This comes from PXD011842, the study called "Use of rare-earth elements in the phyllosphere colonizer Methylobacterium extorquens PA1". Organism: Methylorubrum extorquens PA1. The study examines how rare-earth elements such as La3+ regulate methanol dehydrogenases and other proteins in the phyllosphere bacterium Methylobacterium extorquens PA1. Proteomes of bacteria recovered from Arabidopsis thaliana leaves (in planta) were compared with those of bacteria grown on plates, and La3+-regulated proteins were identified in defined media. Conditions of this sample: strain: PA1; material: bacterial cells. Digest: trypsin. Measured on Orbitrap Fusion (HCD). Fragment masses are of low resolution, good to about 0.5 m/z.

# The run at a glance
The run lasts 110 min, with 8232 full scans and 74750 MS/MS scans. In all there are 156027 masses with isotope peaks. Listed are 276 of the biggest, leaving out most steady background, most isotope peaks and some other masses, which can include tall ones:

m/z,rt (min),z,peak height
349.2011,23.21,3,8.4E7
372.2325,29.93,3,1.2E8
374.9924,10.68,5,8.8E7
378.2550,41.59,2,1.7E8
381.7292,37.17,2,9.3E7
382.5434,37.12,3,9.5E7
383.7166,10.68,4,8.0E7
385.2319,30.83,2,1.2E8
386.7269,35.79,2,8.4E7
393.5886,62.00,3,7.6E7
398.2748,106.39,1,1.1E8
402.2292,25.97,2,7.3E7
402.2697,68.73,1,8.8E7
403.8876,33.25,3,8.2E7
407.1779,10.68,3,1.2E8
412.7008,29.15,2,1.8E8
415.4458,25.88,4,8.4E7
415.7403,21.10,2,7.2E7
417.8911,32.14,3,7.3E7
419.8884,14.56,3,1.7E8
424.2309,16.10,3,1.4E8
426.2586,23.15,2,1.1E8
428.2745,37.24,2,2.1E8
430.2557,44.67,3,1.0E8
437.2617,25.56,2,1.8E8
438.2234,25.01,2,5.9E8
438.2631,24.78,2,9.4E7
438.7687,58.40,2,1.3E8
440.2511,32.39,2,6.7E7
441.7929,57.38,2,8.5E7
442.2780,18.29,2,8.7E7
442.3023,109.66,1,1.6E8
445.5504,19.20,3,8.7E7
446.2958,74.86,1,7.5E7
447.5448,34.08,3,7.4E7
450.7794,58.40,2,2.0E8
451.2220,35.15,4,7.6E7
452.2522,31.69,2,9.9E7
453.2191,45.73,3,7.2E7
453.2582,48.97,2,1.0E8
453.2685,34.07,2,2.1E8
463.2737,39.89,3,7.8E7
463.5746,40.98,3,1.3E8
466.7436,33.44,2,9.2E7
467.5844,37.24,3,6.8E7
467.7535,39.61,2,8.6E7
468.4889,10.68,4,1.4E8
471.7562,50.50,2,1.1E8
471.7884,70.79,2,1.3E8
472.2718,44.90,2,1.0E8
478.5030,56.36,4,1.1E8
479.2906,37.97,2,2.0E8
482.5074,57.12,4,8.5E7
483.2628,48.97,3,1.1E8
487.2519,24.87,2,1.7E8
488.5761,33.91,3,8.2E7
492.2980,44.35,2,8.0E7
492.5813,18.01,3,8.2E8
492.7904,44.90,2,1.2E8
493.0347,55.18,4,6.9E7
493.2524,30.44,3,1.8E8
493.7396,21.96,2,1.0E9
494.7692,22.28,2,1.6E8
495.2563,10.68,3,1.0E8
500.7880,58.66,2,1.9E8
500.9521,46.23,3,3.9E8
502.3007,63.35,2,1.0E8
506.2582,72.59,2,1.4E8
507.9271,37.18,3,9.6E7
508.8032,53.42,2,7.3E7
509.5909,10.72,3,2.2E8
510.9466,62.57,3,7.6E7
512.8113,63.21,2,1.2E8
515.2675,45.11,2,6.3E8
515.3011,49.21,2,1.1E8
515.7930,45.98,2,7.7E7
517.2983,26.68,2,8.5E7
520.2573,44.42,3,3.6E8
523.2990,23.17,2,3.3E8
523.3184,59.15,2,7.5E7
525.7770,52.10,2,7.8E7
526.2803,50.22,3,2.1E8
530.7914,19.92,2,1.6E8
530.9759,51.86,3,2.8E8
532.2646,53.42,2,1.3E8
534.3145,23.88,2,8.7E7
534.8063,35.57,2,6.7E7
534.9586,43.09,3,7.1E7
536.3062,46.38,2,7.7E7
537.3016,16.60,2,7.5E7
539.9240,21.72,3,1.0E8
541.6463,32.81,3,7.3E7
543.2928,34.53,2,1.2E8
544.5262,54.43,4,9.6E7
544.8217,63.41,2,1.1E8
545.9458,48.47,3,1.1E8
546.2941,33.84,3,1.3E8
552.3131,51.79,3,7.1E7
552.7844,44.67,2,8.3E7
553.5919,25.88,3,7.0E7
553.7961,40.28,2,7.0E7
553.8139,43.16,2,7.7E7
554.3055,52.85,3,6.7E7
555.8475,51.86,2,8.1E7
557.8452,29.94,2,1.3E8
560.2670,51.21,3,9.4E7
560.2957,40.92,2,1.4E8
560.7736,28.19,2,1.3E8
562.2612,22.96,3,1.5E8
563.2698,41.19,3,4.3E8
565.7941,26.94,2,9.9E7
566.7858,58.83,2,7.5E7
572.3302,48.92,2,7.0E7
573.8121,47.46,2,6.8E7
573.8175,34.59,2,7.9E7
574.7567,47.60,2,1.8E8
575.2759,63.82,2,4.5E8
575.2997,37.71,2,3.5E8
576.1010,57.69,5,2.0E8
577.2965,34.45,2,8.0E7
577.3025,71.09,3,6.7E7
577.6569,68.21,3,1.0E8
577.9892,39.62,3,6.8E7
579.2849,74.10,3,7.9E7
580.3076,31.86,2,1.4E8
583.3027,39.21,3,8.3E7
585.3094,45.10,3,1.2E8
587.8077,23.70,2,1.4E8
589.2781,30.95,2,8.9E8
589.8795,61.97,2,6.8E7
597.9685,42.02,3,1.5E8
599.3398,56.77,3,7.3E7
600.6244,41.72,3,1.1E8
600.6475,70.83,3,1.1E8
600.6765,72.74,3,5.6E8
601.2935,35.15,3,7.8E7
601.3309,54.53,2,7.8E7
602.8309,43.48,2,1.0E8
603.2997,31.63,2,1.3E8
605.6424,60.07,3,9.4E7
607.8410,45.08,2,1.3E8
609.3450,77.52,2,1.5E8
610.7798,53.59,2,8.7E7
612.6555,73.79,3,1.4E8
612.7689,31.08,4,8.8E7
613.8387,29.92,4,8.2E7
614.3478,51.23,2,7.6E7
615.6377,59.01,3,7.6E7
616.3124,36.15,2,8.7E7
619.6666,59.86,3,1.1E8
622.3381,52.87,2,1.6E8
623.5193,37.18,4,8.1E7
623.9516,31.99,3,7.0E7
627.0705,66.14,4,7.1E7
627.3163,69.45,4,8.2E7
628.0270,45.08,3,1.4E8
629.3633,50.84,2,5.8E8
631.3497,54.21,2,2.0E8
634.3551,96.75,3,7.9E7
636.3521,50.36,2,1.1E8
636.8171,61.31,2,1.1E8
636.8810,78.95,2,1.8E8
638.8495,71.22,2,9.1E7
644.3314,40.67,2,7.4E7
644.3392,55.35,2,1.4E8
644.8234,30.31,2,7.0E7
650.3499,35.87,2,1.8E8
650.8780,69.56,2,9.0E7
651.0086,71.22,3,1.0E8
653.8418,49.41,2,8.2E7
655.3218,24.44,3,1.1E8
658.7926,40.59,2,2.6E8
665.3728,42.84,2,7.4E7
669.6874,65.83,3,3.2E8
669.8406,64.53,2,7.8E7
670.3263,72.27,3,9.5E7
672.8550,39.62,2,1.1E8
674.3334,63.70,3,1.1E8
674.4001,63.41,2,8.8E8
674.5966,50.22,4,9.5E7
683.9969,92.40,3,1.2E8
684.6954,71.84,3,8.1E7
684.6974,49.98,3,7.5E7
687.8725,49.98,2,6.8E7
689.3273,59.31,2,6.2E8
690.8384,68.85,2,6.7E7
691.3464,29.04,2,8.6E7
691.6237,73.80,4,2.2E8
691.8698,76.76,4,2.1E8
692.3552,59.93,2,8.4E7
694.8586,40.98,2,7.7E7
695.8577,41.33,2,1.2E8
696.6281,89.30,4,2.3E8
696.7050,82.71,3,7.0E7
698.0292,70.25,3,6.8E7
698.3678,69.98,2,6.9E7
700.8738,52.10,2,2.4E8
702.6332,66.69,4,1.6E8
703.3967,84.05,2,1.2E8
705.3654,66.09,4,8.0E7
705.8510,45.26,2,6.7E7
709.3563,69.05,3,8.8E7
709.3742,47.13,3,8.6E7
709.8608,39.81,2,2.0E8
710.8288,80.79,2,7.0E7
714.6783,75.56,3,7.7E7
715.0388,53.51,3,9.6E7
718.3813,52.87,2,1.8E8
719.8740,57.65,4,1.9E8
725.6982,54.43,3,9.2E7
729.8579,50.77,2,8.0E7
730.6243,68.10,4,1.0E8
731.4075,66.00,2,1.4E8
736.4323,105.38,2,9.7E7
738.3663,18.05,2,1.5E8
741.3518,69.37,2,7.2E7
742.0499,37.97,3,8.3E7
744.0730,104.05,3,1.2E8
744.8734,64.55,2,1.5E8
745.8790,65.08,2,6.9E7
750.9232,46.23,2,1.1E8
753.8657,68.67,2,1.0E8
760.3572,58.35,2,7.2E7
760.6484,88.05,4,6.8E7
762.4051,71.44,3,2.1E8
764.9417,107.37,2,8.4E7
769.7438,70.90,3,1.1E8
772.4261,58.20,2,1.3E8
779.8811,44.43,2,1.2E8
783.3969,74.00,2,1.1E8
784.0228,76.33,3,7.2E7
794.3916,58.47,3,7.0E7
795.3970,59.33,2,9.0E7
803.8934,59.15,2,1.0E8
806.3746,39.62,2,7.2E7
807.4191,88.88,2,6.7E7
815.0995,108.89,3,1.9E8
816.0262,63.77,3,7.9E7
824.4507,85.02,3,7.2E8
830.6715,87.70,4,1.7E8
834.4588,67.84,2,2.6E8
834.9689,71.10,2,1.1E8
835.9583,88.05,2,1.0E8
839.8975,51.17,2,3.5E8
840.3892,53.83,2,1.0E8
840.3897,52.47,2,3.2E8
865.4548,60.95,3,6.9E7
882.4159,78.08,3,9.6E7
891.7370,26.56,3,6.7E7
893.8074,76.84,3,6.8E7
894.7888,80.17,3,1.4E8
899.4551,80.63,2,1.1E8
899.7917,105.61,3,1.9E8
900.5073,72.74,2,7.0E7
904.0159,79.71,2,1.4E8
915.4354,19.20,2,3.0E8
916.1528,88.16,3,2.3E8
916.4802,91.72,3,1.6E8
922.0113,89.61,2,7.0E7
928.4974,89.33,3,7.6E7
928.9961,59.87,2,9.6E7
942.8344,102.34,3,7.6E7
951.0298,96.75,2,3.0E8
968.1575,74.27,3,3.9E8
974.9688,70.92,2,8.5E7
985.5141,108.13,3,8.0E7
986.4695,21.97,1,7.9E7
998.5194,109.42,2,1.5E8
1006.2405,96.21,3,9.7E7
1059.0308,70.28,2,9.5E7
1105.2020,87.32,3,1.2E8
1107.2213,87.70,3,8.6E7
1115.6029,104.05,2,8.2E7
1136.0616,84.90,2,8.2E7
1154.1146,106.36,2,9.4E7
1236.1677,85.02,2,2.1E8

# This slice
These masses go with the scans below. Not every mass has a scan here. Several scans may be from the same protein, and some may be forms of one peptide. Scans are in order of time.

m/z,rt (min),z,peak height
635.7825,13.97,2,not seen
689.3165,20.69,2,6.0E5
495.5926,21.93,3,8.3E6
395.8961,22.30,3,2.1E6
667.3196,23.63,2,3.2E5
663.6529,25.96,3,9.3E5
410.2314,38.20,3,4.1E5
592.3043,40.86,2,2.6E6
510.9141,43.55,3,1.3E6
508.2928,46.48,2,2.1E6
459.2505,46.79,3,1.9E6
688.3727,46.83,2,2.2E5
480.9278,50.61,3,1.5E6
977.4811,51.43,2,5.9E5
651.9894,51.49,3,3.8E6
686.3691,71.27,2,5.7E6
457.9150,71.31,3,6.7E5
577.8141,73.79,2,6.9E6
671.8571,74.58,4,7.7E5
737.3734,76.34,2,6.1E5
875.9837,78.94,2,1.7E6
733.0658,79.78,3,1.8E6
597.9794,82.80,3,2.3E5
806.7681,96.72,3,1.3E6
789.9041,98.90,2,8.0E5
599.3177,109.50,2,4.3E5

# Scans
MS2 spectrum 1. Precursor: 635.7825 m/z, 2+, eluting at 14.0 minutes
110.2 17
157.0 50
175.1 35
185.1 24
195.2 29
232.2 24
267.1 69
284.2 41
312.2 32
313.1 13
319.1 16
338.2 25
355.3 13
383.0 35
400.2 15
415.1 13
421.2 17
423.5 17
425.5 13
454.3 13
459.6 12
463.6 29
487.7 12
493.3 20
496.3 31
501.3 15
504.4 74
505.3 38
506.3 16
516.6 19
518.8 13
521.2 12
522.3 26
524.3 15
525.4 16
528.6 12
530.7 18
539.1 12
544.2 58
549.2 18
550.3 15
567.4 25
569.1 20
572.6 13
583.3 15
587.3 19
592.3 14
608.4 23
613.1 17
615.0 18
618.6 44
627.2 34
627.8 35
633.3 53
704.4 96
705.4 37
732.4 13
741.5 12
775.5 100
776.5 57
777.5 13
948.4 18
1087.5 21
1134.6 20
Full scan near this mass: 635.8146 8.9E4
Potential peptides:
1. HGQTDWNAEGR: strong
From: Histidine phosphatase family protein (KEC54_24010, A0A1P8QNW5, Methylorubrum extorquens)
Fragment assignments: 157.0 -> y1-H2O; 175.1 -> y1; 627.2 -> prec-H2O++; 195.2 -> b2; 522.3 -> b5-NH3; 567.4 -> y10++; 232.2 -> y2; 948.4 -> y8; 732.4 -> y6; 539.1 -> b5 or y9++; 521.2 -> b5-H2O

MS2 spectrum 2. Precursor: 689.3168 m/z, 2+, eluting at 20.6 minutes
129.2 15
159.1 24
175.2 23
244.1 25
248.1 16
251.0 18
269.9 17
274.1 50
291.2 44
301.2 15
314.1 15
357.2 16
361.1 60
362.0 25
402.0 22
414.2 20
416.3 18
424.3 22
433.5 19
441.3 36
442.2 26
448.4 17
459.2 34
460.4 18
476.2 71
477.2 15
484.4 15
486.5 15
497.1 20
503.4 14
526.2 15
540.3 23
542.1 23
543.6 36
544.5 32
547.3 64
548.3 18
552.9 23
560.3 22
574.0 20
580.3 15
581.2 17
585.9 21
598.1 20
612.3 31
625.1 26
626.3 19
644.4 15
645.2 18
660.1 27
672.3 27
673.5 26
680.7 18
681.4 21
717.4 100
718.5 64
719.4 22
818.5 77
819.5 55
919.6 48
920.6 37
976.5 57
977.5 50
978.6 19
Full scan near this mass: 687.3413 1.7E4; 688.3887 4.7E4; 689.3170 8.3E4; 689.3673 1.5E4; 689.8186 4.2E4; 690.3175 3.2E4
Potential peptides:
1. TGDQGTTGLAN(+0.98)GER: very strong
From: Corrinoid adenosyltransferase (meaD, Q6TRS3, Methylorubrum extorquens)
Fragment assignments: 717.4 -> y7; 818.5 -> y8; 476.2 -> y4; 547.3 -> y5; 361.1 -> y3; 976.5 -> y10; 274.1 -> b3; 919.6 -> y9; 459.2 -> b5; 159.1 -> b2; 552.9 -> y11++; 175.2 -> y1; 560.3 -> b6; 548.3 -> y5 M+1; 477.2 -> y4 M+1

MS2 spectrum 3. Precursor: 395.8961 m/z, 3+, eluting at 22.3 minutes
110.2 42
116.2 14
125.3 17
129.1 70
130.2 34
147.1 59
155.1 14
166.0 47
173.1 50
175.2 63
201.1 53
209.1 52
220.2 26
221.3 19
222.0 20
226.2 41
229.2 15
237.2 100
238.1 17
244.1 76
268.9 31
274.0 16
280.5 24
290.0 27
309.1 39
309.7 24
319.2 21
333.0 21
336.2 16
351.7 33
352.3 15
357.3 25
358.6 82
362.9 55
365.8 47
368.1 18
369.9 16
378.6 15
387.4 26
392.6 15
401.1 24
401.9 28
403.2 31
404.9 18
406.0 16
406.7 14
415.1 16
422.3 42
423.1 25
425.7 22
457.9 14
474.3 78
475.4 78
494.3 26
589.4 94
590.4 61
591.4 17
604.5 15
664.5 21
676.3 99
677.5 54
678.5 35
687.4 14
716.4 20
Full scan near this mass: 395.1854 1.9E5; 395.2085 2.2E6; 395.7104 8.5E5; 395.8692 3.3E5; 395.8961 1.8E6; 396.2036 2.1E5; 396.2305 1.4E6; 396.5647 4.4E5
Potential peptides:
1. VHVGEHGILPK: very strong
From: phosphoserine transaminase (BK022_21520, A0A1S1P3F0, Methylorubrum extorquens)
Fragment assignments: 237.2 -> b2; 358.6 -> b7++; 475.4 -> y9++; 244.1 -> y2; 129.1 -> y1-H2O; 147.1 -> y1; 209.1 -> a2; 110.2 -> imm H; 226.2 -> y2-H2O; 357.3 -> y3; 425.7 -> y8++; 664.5 -> y6; 333.0 -> y6++; 716.4 -> b7; 336.2 -> b3

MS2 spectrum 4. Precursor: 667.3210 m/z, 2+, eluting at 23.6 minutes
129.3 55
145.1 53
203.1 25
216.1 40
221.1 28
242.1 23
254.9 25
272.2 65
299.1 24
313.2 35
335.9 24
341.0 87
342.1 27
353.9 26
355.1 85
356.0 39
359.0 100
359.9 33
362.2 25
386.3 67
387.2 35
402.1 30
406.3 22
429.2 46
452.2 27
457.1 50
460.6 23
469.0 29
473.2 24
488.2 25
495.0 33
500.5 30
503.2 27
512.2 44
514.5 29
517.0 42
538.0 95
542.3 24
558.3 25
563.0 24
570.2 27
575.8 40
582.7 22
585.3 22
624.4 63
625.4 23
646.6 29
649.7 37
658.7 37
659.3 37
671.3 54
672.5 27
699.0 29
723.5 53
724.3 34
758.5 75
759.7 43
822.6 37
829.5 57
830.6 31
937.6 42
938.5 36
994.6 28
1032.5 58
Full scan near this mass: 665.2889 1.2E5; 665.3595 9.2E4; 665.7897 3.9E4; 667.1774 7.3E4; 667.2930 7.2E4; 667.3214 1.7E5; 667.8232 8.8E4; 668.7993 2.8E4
Potential peptides:
1. SGASSDASTLANPR: very strong
From: Cytochrome c oxidase subunit 1 (coxA, A0A2N9AH81, Methylorubrum extorquens)
Fragment assignments: 758.5 -> y7; 386.3 -> y3; 272.2 -> y2; 829.5 -> y8; 671.3 -> y6; 145.1 -> b2; 457.1 -> y4; 759.7 -> y7 M+1; 216.1 -> b3; 658.7 -> prec-H2O++; 830.6 -> y8 M+1; 570.2 -> y5; 672.5 -> y6 M+1; 362.2 -> a5; 406.3 -> y8-H2O++

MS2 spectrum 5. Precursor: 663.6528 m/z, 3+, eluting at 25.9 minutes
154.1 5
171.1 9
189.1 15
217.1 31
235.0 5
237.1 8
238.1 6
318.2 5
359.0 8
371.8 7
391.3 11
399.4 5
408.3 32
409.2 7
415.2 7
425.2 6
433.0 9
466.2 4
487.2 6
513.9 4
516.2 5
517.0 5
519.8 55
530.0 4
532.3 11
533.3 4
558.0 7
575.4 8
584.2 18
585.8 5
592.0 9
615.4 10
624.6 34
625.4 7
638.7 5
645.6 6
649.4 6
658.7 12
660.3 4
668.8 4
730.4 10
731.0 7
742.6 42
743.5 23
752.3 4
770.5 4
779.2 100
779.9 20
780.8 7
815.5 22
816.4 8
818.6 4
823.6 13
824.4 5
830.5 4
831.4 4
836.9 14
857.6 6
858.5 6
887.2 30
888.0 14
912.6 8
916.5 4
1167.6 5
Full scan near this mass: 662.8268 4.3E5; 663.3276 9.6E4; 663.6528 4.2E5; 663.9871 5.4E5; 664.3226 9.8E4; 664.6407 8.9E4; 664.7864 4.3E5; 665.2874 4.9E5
Potential peptides:
1. SETDPHRPPDDPITQGAR: very strong
From: Ribosome modulation factor (KEC54_04480, A0AAX3WKC5, Methylorubrum extorquens)
Fragment assignments: 779.2 -> y14++; 519.8 -> y14+++; 742.6 -> y7; 624.6 -> b11++; 217.1 -> b2; 887.2 -> y16++; 743.5 -> y7 M+1; 779.9 -> b14++; 584.2 -> y11++; 189.1 -> a2; 836.9 -> y15++; 823.6 -> b7; 532.3 -> y5; 615.4 -> b11-H2O++; 730.4 -> y13++; 592.0 -> y16+++; 433.0 -> b4; 371.8 -> y7++; 415.2 -> b4-H2O; 649.4 -> b6-H2O; 857.6 -> y8; 824.4 -> b7 M+1; 318.2 -> b3; 533.3 -> y5 M+1

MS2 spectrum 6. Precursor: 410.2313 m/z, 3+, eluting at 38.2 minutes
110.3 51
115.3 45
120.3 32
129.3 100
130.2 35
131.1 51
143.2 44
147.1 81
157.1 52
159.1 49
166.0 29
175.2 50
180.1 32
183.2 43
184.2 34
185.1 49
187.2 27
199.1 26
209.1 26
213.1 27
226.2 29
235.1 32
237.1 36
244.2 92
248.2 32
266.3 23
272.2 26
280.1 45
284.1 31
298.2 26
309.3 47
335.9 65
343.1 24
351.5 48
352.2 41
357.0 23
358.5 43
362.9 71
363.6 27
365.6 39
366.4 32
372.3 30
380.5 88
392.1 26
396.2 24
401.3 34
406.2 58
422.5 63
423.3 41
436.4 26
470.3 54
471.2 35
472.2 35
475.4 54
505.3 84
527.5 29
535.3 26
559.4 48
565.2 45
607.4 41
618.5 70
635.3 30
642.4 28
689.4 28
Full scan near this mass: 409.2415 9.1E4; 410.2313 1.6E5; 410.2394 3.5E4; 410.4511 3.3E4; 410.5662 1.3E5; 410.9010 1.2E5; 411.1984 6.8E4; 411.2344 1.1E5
Compared with scan 3, this peptide measures about 43.01 Da heavier. Shared peaks include scan 3's y1, y2 and y9++. Shifted by that mass, divided by the ion's charge: scan 3's b2 to 280.1, b7++ to 380.5.
Potential peptides:
1. (+43.01)-VHVGEHGILPK: strong
From: phosphoserine transaminase (BK022_21520, A0A1S1P3F0, Methylorubrum extorquens)
Fragment assignments: 244.2 -> y2; 380.5 -> b7++; 147.1 -> y1; 475.4 -> y9++; 470.3 -> y4; 280.1 -> b2; 226.2 -> y2-H2O

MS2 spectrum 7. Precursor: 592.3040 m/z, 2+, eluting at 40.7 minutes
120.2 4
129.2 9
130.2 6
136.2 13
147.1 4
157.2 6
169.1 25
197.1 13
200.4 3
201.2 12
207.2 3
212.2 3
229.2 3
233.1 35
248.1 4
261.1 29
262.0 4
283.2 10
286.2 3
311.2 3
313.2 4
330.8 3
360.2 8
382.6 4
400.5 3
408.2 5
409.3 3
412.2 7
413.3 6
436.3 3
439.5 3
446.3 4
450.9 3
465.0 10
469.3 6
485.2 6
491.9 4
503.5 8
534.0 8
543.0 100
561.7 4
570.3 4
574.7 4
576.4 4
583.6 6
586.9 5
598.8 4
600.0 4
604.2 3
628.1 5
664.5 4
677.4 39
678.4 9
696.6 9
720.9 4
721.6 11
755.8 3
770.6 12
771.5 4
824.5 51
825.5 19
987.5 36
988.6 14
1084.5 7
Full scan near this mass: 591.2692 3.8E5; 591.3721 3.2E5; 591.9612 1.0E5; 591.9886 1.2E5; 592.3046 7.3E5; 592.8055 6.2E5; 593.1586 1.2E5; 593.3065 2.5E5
Potential peptides:
1. VPYFSSGPTTK: very strong
From: phosphoserine transaminase (BK022_21520, A0A1S1P3F0, Methylorubrum extorquens)
Fragment assignments: 543.0 -> y10++; 824.5 -> y8; 677.4 -> y7; 987.5 -> y9; 169.1 -> a2; 825.5 -> y8 M+1; 988.6 -> y9 M+1; 197.1 -> b2; 136.2 -> imm Y; 129.2 -> y1-H2O; 678.4 -> y7 M+1; 360.2 -> b3; 534.0 -> y10-H2O++; 1084.5 -> y10; 147.1 -> y1; 446.3 -> y4; 576.4 -> b5-H2O; 248.1 -> y2; 120.2 -> imm F

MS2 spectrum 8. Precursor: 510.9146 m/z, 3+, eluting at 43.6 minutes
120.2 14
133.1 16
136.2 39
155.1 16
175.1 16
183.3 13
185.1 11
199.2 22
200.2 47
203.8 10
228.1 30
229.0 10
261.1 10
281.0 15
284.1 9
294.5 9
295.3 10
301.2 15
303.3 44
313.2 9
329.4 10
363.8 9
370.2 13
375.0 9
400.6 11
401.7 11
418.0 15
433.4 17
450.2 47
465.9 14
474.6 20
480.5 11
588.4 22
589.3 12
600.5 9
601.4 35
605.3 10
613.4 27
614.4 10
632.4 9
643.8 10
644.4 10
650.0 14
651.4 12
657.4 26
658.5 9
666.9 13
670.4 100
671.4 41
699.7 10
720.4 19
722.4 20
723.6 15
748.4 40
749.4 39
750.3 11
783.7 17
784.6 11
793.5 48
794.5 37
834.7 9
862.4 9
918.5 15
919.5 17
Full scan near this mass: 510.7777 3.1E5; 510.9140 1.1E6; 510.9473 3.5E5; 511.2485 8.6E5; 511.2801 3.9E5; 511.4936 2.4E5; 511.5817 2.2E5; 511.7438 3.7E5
Potential peptides:
1. RGPYGGC(+57.02)IGYFGAR: very strong
From: Anthranilate synthase component 1 (trpE, A0AAX3WET3, Methylorubrum extorquens)
Fragment assignments: 670.4 -> y6; 450.2 -> y4; 303.3 -> y3; 671.4 -> y6 M+1; 748.4 -> b7; 136.2 -> imm Y; 228.1 -> y2-H2O; 613.4 -> y5; 588.4 -> b6; 783.7 -> y7; 175.1 -> y1; 918.5 -> b9; 120.2 -> imm F; 784.6 -> y7 M+1; 614.4 -> y5 M+1; 643.8 -> b12++; 375.0 -> b7++

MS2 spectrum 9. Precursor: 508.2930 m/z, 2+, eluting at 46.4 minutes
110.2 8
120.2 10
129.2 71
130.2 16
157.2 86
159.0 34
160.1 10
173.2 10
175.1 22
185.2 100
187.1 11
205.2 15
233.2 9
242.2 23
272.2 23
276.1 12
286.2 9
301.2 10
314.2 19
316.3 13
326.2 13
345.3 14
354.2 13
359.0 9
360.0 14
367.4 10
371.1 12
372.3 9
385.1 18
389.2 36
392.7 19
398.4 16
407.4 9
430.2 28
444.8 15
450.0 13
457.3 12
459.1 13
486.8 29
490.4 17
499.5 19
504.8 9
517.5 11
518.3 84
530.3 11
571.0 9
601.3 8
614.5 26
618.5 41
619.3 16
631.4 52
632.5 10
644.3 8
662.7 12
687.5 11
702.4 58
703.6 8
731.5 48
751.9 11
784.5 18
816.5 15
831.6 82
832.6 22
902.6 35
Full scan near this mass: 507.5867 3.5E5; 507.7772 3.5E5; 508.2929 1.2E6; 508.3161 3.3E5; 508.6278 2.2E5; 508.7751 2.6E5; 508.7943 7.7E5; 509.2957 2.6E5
Potential peptides:
1. LAEAIELTR: very strong
From: phosphoserine transaminase (BK022_21520, A0A1S1P3F0, Methylorubrum extorquens)
Fragment assignments: 185.2 -> b2; 157.2 -> a2; 518.3 -> y4; 831.6 -> y7; 702.4 -> y6; 631.4 -> y5; 389.2 -> y3; 902.6 -> y8; 175.1 -> y1; 832.6 -> y7 M+1; 314.2 -> b3; 499.5 -> prec-H2O++; 385.1 -> b4; 316.3 -> y5++; 276.1 -> y2; 632.5 -> y5 M+1; 286.2 -> a3; 703.6 -> y6 M+1

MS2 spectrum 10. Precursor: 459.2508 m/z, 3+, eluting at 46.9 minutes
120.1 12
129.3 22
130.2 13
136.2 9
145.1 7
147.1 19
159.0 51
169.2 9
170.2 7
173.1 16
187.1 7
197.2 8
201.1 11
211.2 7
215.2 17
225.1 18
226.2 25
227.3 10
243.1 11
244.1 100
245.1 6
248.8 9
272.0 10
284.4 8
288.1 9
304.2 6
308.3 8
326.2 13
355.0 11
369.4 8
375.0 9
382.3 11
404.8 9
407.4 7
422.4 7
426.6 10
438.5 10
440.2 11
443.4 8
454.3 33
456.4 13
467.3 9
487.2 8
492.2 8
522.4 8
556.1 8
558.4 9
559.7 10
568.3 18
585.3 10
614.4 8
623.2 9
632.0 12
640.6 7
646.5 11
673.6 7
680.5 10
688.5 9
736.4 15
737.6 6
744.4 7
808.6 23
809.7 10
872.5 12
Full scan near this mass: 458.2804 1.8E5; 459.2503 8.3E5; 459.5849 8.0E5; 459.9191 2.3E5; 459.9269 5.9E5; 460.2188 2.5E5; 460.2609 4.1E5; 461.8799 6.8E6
Potential peptides:
1. LESHTPAWPIPK: very strong
From: phosphoserine transaminase (BK022_21520, A0A1S1P3F0, Methylorubrum extorquens)
Fragment assignments: 244.1 -> y2; 159.0 -> imm W; 454.3 -> y4; 226.2 -> y2-H2O or b2-NH3; 808.6 -> y7; 147.1 -> y1; 568.3 -> b5; 215.2 -> a2; 736.4 -> b7; 632.0 -> y11++; 243.1 -> b2; 809.7 -> y7 M+1; 404.8 -> y7++; 467.3 -> b4; 640.6 -> y5; 737.6 -> b7 M+1

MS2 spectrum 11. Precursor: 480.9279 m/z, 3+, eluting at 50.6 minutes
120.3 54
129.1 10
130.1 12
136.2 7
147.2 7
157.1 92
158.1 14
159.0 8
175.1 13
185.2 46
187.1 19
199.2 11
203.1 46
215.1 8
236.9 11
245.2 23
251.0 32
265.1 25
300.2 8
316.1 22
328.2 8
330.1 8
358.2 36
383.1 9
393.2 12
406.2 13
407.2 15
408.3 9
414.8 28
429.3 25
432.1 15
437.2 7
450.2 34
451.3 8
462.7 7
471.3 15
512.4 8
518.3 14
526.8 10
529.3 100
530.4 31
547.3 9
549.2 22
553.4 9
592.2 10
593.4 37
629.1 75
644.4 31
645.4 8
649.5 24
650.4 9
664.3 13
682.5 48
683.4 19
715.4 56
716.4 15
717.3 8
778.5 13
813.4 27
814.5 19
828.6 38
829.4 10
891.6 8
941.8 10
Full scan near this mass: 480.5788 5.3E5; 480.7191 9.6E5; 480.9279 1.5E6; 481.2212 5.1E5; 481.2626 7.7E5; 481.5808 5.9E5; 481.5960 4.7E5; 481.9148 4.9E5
Potential peptides:
1. ALADELLADPKER: very strong
From: Anthranilate synthase component 1 (trpE, A0AAX3WET3, Methylorubrum extorquens)
Fragment assignments: 529.3 -> y4; 157.1 -> a2 or y1-H2O; 629.1 -> y11++; 715.4 -> y6; 185.2 -> b2; 828.6 -> y7; 593.4 -> y10++; 358.2 -> y6++; 644.4 -> y5; 530.4 -> y4 M+1; 414.8 -> y7++; 716.4 -> y6 M+1; 471.3 -> y8++; 175.1 -> y1; 829.4 -> y7 M+1; 645.4 -> y5 M+1

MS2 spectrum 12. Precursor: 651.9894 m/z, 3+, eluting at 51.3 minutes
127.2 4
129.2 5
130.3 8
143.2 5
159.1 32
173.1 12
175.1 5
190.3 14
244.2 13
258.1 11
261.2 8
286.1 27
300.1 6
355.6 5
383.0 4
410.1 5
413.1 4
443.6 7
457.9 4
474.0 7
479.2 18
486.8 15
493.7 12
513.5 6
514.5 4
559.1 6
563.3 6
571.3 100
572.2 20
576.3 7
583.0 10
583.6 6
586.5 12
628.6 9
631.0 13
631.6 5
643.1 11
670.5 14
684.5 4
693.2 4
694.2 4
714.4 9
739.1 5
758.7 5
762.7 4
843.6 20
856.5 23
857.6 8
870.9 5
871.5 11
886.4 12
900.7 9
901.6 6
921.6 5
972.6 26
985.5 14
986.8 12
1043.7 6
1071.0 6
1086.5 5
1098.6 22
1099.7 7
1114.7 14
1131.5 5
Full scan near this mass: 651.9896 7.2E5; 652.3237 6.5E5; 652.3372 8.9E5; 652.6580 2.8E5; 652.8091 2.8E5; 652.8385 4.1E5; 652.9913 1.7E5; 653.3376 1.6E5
Potential peptides:
1. AANRDGADDVLWVPGQNR: very strong
From: Corrinoid adenosyltransferase (meaD, Q6TRS3, Methylorubrum extorquens)
Fragment assignments: 571.3 -> y5; 159.1 -> imm W; 856.5 -> y7; 1098.6 -> b11; 572.2 -> y5 M+1; 670.5 -> y6; 985.5 -> b10; 886.4 -> b9; 643.1 -> b12++; 628.6 -> y17+++; 857.6 -> y7 M+1; 1099.7 -> b11 M+1; 175.1 -> y1; 143.2 -> b2; 413.1 -> b4

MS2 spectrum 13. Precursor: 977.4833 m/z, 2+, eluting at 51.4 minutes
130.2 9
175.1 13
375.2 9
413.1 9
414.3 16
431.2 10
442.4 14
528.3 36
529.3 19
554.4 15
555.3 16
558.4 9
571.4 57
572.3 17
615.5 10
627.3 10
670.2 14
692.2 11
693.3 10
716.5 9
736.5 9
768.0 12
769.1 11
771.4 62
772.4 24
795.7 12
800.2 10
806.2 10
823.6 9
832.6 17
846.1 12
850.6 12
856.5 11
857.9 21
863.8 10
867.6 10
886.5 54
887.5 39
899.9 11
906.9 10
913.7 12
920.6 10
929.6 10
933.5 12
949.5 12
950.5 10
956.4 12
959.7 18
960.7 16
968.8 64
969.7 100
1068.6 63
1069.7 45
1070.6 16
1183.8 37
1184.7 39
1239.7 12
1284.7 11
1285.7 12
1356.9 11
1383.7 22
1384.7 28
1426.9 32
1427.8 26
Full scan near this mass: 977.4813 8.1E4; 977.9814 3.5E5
Same neutral mass as scan 12, in a different charge state and at about the same time. Shared peaks include that scan's b9, y1, y5 and y7.
Potential peptides:
1. AANRDGADDVLWVPGQNR: very strong
From: Corrinoid adenosyltransferase (meaD, Q6TRS3, Methylorubrum extorquens)
Fragment assignments: 969.7 -> y8; 968.8 -> prec-H2O++; 1068.6 -> y9; 771.4 -> b8; 571.4 -> y5; 886.5 -> b9; 1069.7 -> y9 M+1; 887.5 -> b9 M+1; 1183.8 -> y10; 528.3 -> b5; 1426.9 -> y13; 1427.8 -> y13 M+1; 772.4 -> b8 M+1; 1383.7 -> b13; 572.3 -> y5 M+1; 554.4 -> y5-NH3; 175.1 -> y1; 856.5 -> y7; 1284.7 -> b12

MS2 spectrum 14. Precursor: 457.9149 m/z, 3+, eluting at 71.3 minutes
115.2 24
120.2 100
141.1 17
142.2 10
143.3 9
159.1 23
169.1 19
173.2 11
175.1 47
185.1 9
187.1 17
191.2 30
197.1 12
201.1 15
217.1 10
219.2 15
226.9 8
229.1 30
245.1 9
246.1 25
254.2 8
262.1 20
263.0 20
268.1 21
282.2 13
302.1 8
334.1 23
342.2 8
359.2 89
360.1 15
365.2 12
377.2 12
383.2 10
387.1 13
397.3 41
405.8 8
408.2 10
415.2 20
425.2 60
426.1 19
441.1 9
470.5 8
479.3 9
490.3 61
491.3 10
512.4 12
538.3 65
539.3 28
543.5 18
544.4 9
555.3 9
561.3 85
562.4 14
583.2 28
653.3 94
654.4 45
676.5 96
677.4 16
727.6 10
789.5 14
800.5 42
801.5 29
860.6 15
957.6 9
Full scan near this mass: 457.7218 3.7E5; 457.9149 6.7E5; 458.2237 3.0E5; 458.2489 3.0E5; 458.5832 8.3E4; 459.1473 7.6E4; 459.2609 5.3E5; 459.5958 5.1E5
Potential peptides:
1. LTAEPALDAMLAR: very strong
From: Corrinoid adenosyltransferase (meaD, Q6TRS3, Methylorubrum extorquens)
Fragment assignments: 676.5 -> y6; 359.2 -> y3; 561.3 -> y5; 490.3 -> y4; 175.1 -> y1; 397.3 -> b8-H2O++ or b4-H2O; 229.1 -> y2-NH3; 583.2 -> b6; 246.1 -> y2; 415.2 -> b4; 187.1 -> a2; 677.4 -> y6 M+1; 360.1 -> y3 M+1; 860.6 -> y8; 562.4 -> y5 M+1; 789.5 -> y7; 512.4 -> b5; 197.1 -> b2-H2O; 491.3 -> y4 M+1; 479.3 -> y9++; 957.6 -> y9; 342.2 -> y3-NH3

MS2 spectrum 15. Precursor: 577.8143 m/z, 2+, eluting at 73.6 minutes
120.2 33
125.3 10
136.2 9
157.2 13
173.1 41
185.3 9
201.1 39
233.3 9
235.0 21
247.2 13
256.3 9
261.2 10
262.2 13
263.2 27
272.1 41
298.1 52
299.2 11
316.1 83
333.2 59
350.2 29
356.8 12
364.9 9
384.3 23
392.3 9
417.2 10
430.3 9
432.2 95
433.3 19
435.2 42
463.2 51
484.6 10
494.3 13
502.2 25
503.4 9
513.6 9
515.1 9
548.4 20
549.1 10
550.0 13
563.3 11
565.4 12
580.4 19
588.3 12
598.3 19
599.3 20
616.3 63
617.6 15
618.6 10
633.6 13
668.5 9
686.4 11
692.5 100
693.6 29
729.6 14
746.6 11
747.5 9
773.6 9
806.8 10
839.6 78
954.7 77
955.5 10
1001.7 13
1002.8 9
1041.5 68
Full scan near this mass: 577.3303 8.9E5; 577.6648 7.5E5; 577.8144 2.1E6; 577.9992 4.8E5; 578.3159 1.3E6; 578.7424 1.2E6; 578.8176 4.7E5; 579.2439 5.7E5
Potential peptides:
1. LSDFLFVASR: very strong
From: Corrinoid adenosyltransferase (meaD, Q6TRS3, Methylorubrum extorquens)
Fragment assignments: 692.5 -> y6; 432.2 -> y4; 316.1 -> b3; 839.6 -> y7; 1041.5 -> y9; 333.2 -> y3; 298.1 -> b3-H2O; 463.2 -> b4; 435.2 -> a4; 173.1 -> a2; 201.1 -> b2; 120.2 -> imm F; 693.6 -> y6 M+1; 433.3 -> y4 M+1; 262.2 -> y2; 157.2 -> y1-H2O

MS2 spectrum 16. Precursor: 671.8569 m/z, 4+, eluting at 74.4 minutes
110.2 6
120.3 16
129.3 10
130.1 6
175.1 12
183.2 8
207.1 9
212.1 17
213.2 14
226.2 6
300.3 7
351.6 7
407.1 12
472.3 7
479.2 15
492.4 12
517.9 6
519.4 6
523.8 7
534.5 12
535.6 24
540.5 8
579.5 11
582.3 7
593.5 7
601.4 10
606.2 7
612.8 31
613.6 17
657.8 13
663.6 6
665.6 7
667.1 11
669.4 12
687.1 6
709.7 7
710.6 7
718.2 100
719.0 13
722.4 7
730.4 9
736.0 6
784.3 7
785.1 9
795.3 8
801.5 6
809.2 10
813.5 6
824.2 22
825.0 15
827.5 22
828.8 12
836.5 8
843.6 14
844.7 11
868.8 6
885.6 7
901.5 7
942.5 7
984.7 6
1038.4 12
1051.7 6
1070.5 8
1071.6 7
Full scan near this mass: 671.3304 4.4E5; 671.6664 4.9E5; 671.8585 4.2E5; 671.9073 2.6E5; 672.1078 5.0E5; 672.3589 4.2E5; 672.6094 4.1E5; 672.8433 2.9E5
Potential peptides:
1. AMERLPEPNPDPLGVPDAILMRPR: strong
From: Anthranilate synthase component 1 (trpE, A0AAX3WET3, Methylorubrum extorquens)
Fragment assignments: 718.2 -> y13++; 612.8 -> y11++; 824.2 -> y15++; 827.5 -> b7; 479.2 -> y13+++; 1038.4 -> b9; 669.4 -> y12++; 175.1 -> y1; 809.2 -> b15++; 601.4 -> b5

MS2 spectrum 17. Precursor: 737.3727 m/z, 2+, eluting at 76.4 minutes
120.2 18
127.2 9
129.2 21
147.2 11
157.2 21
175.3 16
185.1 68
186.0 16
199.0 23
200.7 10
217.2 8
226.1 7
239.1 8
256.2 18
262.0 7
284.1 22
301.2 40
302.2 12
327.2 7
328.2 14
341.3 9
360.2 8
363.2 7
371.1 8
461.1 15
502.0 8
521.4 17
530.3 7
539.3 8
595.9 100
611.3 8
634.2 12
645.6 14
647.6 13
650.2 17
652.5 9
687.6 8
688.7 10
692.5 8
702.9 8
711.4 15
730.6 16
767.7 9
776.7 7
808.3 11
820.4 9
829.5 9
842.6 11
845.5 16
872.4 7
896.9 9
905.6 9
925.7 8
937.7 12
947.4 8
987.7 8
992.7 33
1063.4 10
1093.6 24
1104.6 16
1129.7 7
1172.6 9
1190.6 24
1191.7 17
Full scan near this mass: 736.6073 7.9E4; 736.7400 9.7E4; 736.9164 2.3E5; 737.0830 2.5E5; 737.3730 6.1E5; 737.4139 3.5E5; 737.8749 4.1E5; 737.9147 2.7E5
Potential peptides:
1. LAVPTFDWNEPGK: very strong
From: Efflux RND transporter permease subunit (KEC54_24260, A0AAX3WFM4, Methylorubrum extorquens)
Fragment assignments: 595.9 -> y10++; 185.1 -> b2; 301.2 -> y3; 992.7 -> y8; 1190.6 -> y10; 1093.6 -> y9; 284.1 -> b3 or y3-NH3; 157.2 -> a2; 129.2 -> y1-H2O; 120.2 -> imm F; 256.2 -> a3; 1191.7 -> y10 M+1; 845.5 -> y7; 730.6 -> y6; 645.6 -> y11++; 147.2 -> y1; 1172.6 -> y10-H2O; 363.2 -> b4-H2O

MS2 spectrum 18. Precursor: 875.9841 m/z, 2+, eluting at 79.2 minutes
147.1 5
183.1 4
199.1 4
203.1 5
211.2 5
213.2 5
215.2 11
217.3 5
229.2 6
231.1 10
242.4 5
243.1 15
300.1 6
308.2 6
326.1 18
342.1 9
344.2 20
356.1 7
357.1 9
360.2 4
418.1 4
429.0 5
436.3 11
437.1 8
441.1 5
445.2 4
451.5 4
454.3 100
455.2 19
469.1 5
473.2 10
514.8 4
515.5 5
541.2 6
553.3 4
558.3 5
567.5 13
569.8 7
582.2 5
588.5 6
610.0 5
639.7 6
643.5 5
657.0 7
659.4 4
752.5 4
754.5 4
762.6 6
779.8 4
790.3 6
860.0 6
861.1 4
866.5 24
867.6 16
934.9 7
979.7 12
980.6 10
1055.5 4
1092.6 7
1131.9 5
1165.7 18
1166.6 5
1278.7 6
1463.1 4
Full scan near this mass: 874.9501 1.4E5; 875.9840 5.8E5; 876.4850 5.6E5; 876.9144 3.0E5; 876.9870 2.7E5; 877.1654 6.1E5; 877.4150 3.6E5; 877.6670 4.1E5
Potential peptides:
1. LETEIDALNANIPPLK: very strong
From: Corrinoid adenosyltransferase (meaD, Q6TRS3, Methylorubrum extorquens)
Fragment assignments: 454.3 -> y4; 866.5 -> y8; 344.2 -> b3; 1165.7 -> y11; 326.1 -> b3-H2O; 867.6 -> y8 M+1; 243.1 -> b2; 567.5 -> y5; 979.7 -> y9; 215.2 -> a2; 436.3 -> y4-H2O; 473.2 -> b4; 357.1 -> y3; 1278.7 -> y12; 147.1 -> y1; 558.3 -> a5; 445.2 -> a4; 754.5 -> b7-H2O; 752.5 -> y7

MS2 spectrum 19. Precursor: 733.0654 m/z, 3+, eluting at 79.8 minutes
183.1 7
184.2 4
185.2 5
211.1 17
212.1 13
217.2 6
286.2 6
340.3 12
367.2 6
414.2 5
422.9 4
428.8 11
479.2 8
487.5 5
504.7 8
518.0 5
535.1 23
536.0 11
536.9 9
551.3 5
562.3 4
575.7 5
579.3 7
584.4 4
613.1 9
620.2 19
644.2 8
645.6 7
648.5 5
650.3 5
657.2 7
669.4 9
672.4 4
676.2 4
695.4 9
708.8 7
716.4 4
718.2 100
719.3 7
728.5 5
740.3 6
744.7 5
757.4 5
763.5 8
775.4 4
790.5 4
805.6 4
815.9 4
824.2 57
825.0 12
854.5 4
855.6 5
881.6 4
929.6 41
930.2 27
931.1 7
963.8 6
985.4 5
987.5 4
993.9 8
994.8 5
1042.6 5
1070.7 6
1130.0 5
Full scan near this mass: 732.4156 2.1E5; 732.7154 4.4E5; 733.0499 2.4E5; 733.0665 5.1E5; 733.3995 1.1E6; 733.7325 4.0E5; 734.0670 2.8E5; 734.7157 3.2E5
Compared with scan 16, the neutral mass is about 487.22 Da lighter. Shared peaks include that scan's y11++, y12++, y13++ and y15++. Shifted by that mass: that scan's b7 to 340.3 (b3 here), b9 to 551.3 (b5 here).
Potential peptides:
1. LPEPNPDPLGVPDAILMRPR: very strong
From: Anthranilate synthase component 1 (trpE, A0AAX3WET3, Methylorubrum extorquens)
Fragment assignments: 718.2 -> y13++; 824.2 -> y15++; 929.6 -> y17++; 535.1 -> y9++; 620.2 -> y17+++; 211.1 -> b2; 340.3 -> b3; 428.8 -> y7++; 695.4 -> y19+++; 613.1 -> y11++; 669.4 -> y12++; 183.1 -> a2; 963.8 -> b18++; 1042.6 -> y19++; 551.3 -> b5; 648.5 -> b6; 672.4 -> y5; 584.4 -> y10++

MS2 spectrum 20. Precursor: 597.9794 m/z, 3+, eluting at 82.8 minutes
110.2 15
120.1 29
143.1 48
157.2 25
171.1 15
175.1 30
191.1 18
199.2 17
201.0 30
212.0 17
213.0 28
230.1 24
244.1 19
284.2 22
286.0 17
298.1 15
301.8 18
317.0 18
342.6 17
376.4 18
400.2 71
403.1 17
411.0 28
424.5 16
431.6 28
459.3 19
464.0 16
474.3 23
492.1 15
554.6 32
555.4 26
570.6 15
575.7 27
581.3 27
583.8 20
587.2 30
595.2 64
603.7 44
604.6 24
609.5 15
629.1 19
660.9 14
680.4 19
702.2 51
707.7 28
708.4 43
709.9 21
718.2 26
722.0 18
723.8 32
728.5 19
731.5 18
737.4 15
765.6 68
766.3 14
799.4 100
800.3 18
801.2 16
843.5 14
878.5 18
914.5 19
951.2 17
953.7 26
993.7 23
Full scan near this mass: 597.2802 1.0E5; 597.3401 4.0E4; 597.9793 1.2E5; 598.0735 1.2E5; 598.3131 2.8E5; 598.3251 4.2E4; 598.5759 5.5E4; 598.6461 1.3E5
Potential peptides:
1. GRYSMIGLDPDLIWR: very strong
From: Anthranilate synthase component 1 (trpE, A0AAX3WET3, Methylorubrum extorquens)
Fragment assignments: 799.4 -> y6; 400.2 -> y6++; 765.6 -> b7; 595.2 -> b5; 702.2 -> y5; 603.7 -> b11++; 708.4 -> b6 or y12++; 587.2 -> y4; 175.1 -> y1; 474.3 -> y3; 914.5 -> y7; 878.5 -> b8; 800.3 -> y6 M+1; 298.1 -> b5++

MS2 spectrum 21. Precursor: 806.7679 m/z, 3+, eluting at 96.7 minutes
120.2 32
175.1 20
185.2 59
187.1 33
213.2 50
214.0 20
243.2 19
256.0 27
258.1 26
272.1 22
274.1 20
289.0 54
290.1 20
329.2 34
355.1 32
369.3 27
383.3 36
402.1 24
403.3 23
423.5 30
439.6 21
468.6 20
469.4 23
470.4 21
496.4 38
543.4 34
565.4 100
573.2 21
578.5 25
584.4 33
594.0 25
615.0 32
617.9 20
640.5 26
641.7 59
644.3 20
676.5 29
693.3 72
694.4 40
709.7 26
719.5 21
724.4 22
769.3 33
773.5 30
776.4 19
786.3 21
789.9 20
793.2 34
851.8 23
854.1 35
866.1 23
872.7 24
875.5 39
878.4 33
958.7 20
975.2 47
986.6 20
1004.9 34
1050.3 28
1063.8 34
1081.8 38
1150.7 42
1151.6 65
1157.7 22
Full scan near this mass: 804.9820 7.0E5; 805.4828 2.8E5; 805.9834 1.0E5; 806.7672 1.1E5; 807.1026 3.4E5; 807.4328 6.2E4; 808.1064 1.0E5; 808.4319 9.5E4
Potential peptides:
1. LVVALSGVESEAISGEALQYLNR: very strong
From: Corrinoid adenosyltransferase (meaD, Q6TRS3, Methylorubrum extorquens)
Fragment assignments: 565.4 -> y4; 693.3 -> y5; 185.2 -> a2; 289.0 -> y2; 213.2 -> b2; 1150.7 -> y10; 694.4 -> y5 M+1; 496.4 -> b5; 383.3 -> b4; 1063.8 -> y9; 640.5 -> b7; 578.5 -> b12++; 402.1 -> y3; 272.1 -> y2-NH3; 439.6 -> y7++; 175.1 -> y1

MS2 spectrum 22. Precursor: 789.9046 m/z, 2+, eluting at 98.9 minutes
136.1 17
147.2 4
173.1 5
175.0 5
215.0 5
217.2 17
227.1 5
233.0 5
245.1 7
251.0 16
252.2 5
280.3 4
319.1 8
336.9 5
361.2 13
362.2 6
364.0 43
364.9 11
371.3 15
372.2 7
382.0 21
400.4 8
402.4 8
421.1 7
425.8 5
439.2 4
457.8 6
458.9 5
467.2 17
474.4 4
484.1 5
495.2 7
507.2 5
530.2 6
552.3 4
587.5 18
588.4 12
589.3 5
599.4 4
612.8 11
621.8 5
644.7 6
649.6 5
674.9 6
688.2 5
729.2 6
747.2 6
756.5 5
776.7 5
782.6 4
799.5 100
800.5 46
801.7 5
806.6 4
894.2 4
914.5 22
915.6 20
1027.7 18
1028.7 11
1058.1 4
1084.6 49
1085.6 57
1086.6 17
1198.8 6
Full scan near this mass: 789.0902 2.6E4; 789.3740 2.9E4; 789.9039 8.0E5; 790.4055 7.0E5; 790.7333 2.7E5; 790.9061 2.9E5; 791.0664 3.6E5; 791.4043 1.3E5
Relative to scan 20, this peptide measures about 213.12 Da lighter. Recurring here: that scan's y1, y3, y4, y6, y6++ and y7. Shifted by that mass: that scan's b5 to 382.0 (b3 here), b7 to 552.3 (b5 here).
Potential peptides:
1. YSMIGLDPDLIWR: very strong
From: Anthranilate synthase component 1 (trpE, A0AAX3WET3, Methylorubrum extorquens)
Fragment assignments: 799.5 -> y6; 1084.6 -> y9; 800.5 -> y6 M+1; 914.5 -> y7; 382.0 -> b3; 587.5 -> y4; 1027.7 -> y8; 467.2 -> a4; 251.0 -> b2; 361.2 -> y2; 1028.7 -> y8 M+1; 400.4 -> y6++; 495.2 -> b4; 457.8 -> y7++; 175.0 -> y1; 552.3 -> b5; 599.4 -> y10++; 474.4 -> y3

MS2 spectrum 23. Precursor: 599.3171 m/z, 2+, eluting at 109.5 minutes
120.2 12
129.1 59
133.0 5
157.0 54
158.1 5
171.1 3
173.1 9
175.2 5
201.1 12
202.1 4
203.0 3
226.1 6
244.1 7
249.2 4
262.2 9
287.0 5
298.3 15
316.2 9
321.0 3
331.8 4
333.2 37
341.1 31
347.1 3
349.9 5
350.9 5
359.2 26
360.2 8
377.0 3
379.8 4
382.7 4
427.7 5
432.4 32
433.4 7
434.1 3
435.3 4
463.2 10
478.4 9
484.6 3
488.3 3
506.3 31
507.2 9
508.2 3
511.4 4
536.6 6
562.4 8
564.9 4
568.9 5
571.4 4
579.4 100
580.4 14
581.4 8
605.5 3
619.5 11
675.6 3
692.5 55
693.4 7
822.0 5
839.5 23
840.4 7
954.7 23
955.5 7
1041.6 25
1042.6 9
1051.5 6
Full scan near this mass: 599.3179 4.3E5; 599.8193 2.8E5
Compared with scan 15, this peptide measures about 43.01 Da heavier. The peaks in common include that scan's y2, y3, y4, y6, y7 and y9. Moved by the same mass: that scan's b3 to 359.2, b4 to 506.3.
Potential peptides:
1. (+43.01)-LSDFLFVASR: strong
From: Corrinoid adenosyltransferase (meaD, Q6TRS3, Methylorubrum extorquens)
Fragment assignments: 579.4 -> y5; 129.1 -> a1; 692.5 -> y6; 157.0 -> b1; 333.2 -> y3; 432.4 -> y4; 506.3 -> b4; 341.1 -> b3-H2O; 359.2 -> b3; 1041.6 -> y9; 839.5 -> y7; 954.7 -> y8; 580.4 -> y5 M+1; 120.2 -> imm F; 619.5 -> b5; 262.2 -> y2; 507.2 -> b4 M+1; 316.2 -> y3-NH3; 1042.6 -> y9 M+1; 562.4 -> y5-NH3; 360.2 -> b3 M+1; 840.4 -> y7 M+1; 955.5 -> y8 M+1; 433.4 -> y4 M+1; 693.4 -> y6 M+1; 226.1 -> b2-H2O; 175.2 -> y1; 488.3 -> b4-H2O

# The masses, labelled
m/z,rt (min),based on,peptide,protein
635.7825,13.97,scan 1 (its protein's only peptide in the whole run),HGQTDWNAEGR,Histidine phosphatase family protein (A0A1P8QNW5) (rests on one peptide)
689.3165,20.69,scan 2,TGDQGTTGLAN(+0.98)GER,meaD
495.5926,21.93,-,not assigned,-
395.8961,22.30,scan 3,VHVGEHGILPK,phosphoserine transaminase (A0A1S1P3F0)
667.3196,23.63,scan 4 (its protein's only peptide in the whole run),SGASSDASTLANPR,coxA (rests on one peptide)
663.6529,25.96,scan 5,SETDPHRPPDDPITQGAR,Ribosome modulation factor (A0AAX3WKC5)
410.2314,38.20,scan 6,(+43.01)-VHVGEHGILPK,phosphoserine transaminase (A0A1S1P3F0)
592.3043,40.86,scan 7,VPYFSSGPTTK,phosphoserine transaminase (A0A1S1P3F0)
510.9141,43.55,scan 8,RGPYGGC(+57.02)IGYFGAR,trpE
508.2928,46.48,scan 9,LAEAIELTR,phosphoserine transaminase (A0A1S1P3F0)
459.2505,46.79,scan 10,LESHTPAWPIPK,phosphoserine transaminase (A0A1S1P3F0)
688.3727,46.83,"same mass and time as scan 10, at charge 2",LESHTPAWPIPK,phosphoserine transaminase (A0A1S1P3F0)
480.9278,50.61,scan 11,ALADELLADPKER,trpE
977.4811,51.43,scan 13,AANRDGADDVLWVPGQNR,meaD
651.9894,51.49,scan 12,AANRDGADDVLWVPGQNR,meaD
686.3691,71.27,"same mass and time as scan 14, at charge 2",LTAEPALDAMLAR,meaD
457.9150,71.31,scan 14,LTAEPALDAMLAR,meaD
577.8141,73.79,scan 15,LSDFLFVASR,meaD
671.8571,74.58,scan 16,AMERLPEPNPDPLGVPDAILMRPR,trpE
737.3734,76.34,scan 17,LAVPTFDWNEPGK,Efflux RND transporter permease subunit (A0AAX3WFM4)
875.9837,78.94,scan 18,LETEIDALNANIPPLK,meaD
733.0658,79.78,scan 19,LPEPNPDPLGVPDAILMRPR,trpE
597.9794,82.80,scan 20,GRYSMIGLDPDLIWR,trpE
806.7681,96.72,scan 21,LVVALSGVESEAISGEALQYLNR,meaD
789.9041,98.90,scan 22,YSMIGLDPDLIWR,trpE
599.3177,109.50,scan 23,(+43.01)-LSDFLFVASR,meaD

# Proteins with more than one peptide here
- Scans 2, 12, 13, 14, 15, 18, 21 and 23: 6 peptides of Corrinoid adenosyltransferase (meaD, Q6TRS3, Methylorubrum extorquens). These scans cover residues 11-24, 50-62, 98-113 and 140-190 of its 190 residues.
- Scans 3, 6, 7, 9 and 10: 4 peptides of phosphoserine transaminase (BK022_21520, A0A1S1P3F0, Methylorubrum extorquens). These scans cover residues 12-22, 49-57, 118-128 and 214-225 of its 391 residues.
- Scans 8, 11, 16, 19, 20 and 22: 6 peptides of Anthranilate synthase component 1 (trpE, A0AAX3WET3, Methylorubrum extorquens). These scans cover residues 60-74, 138-161, 329-341 and 428-441 of its 506 residues.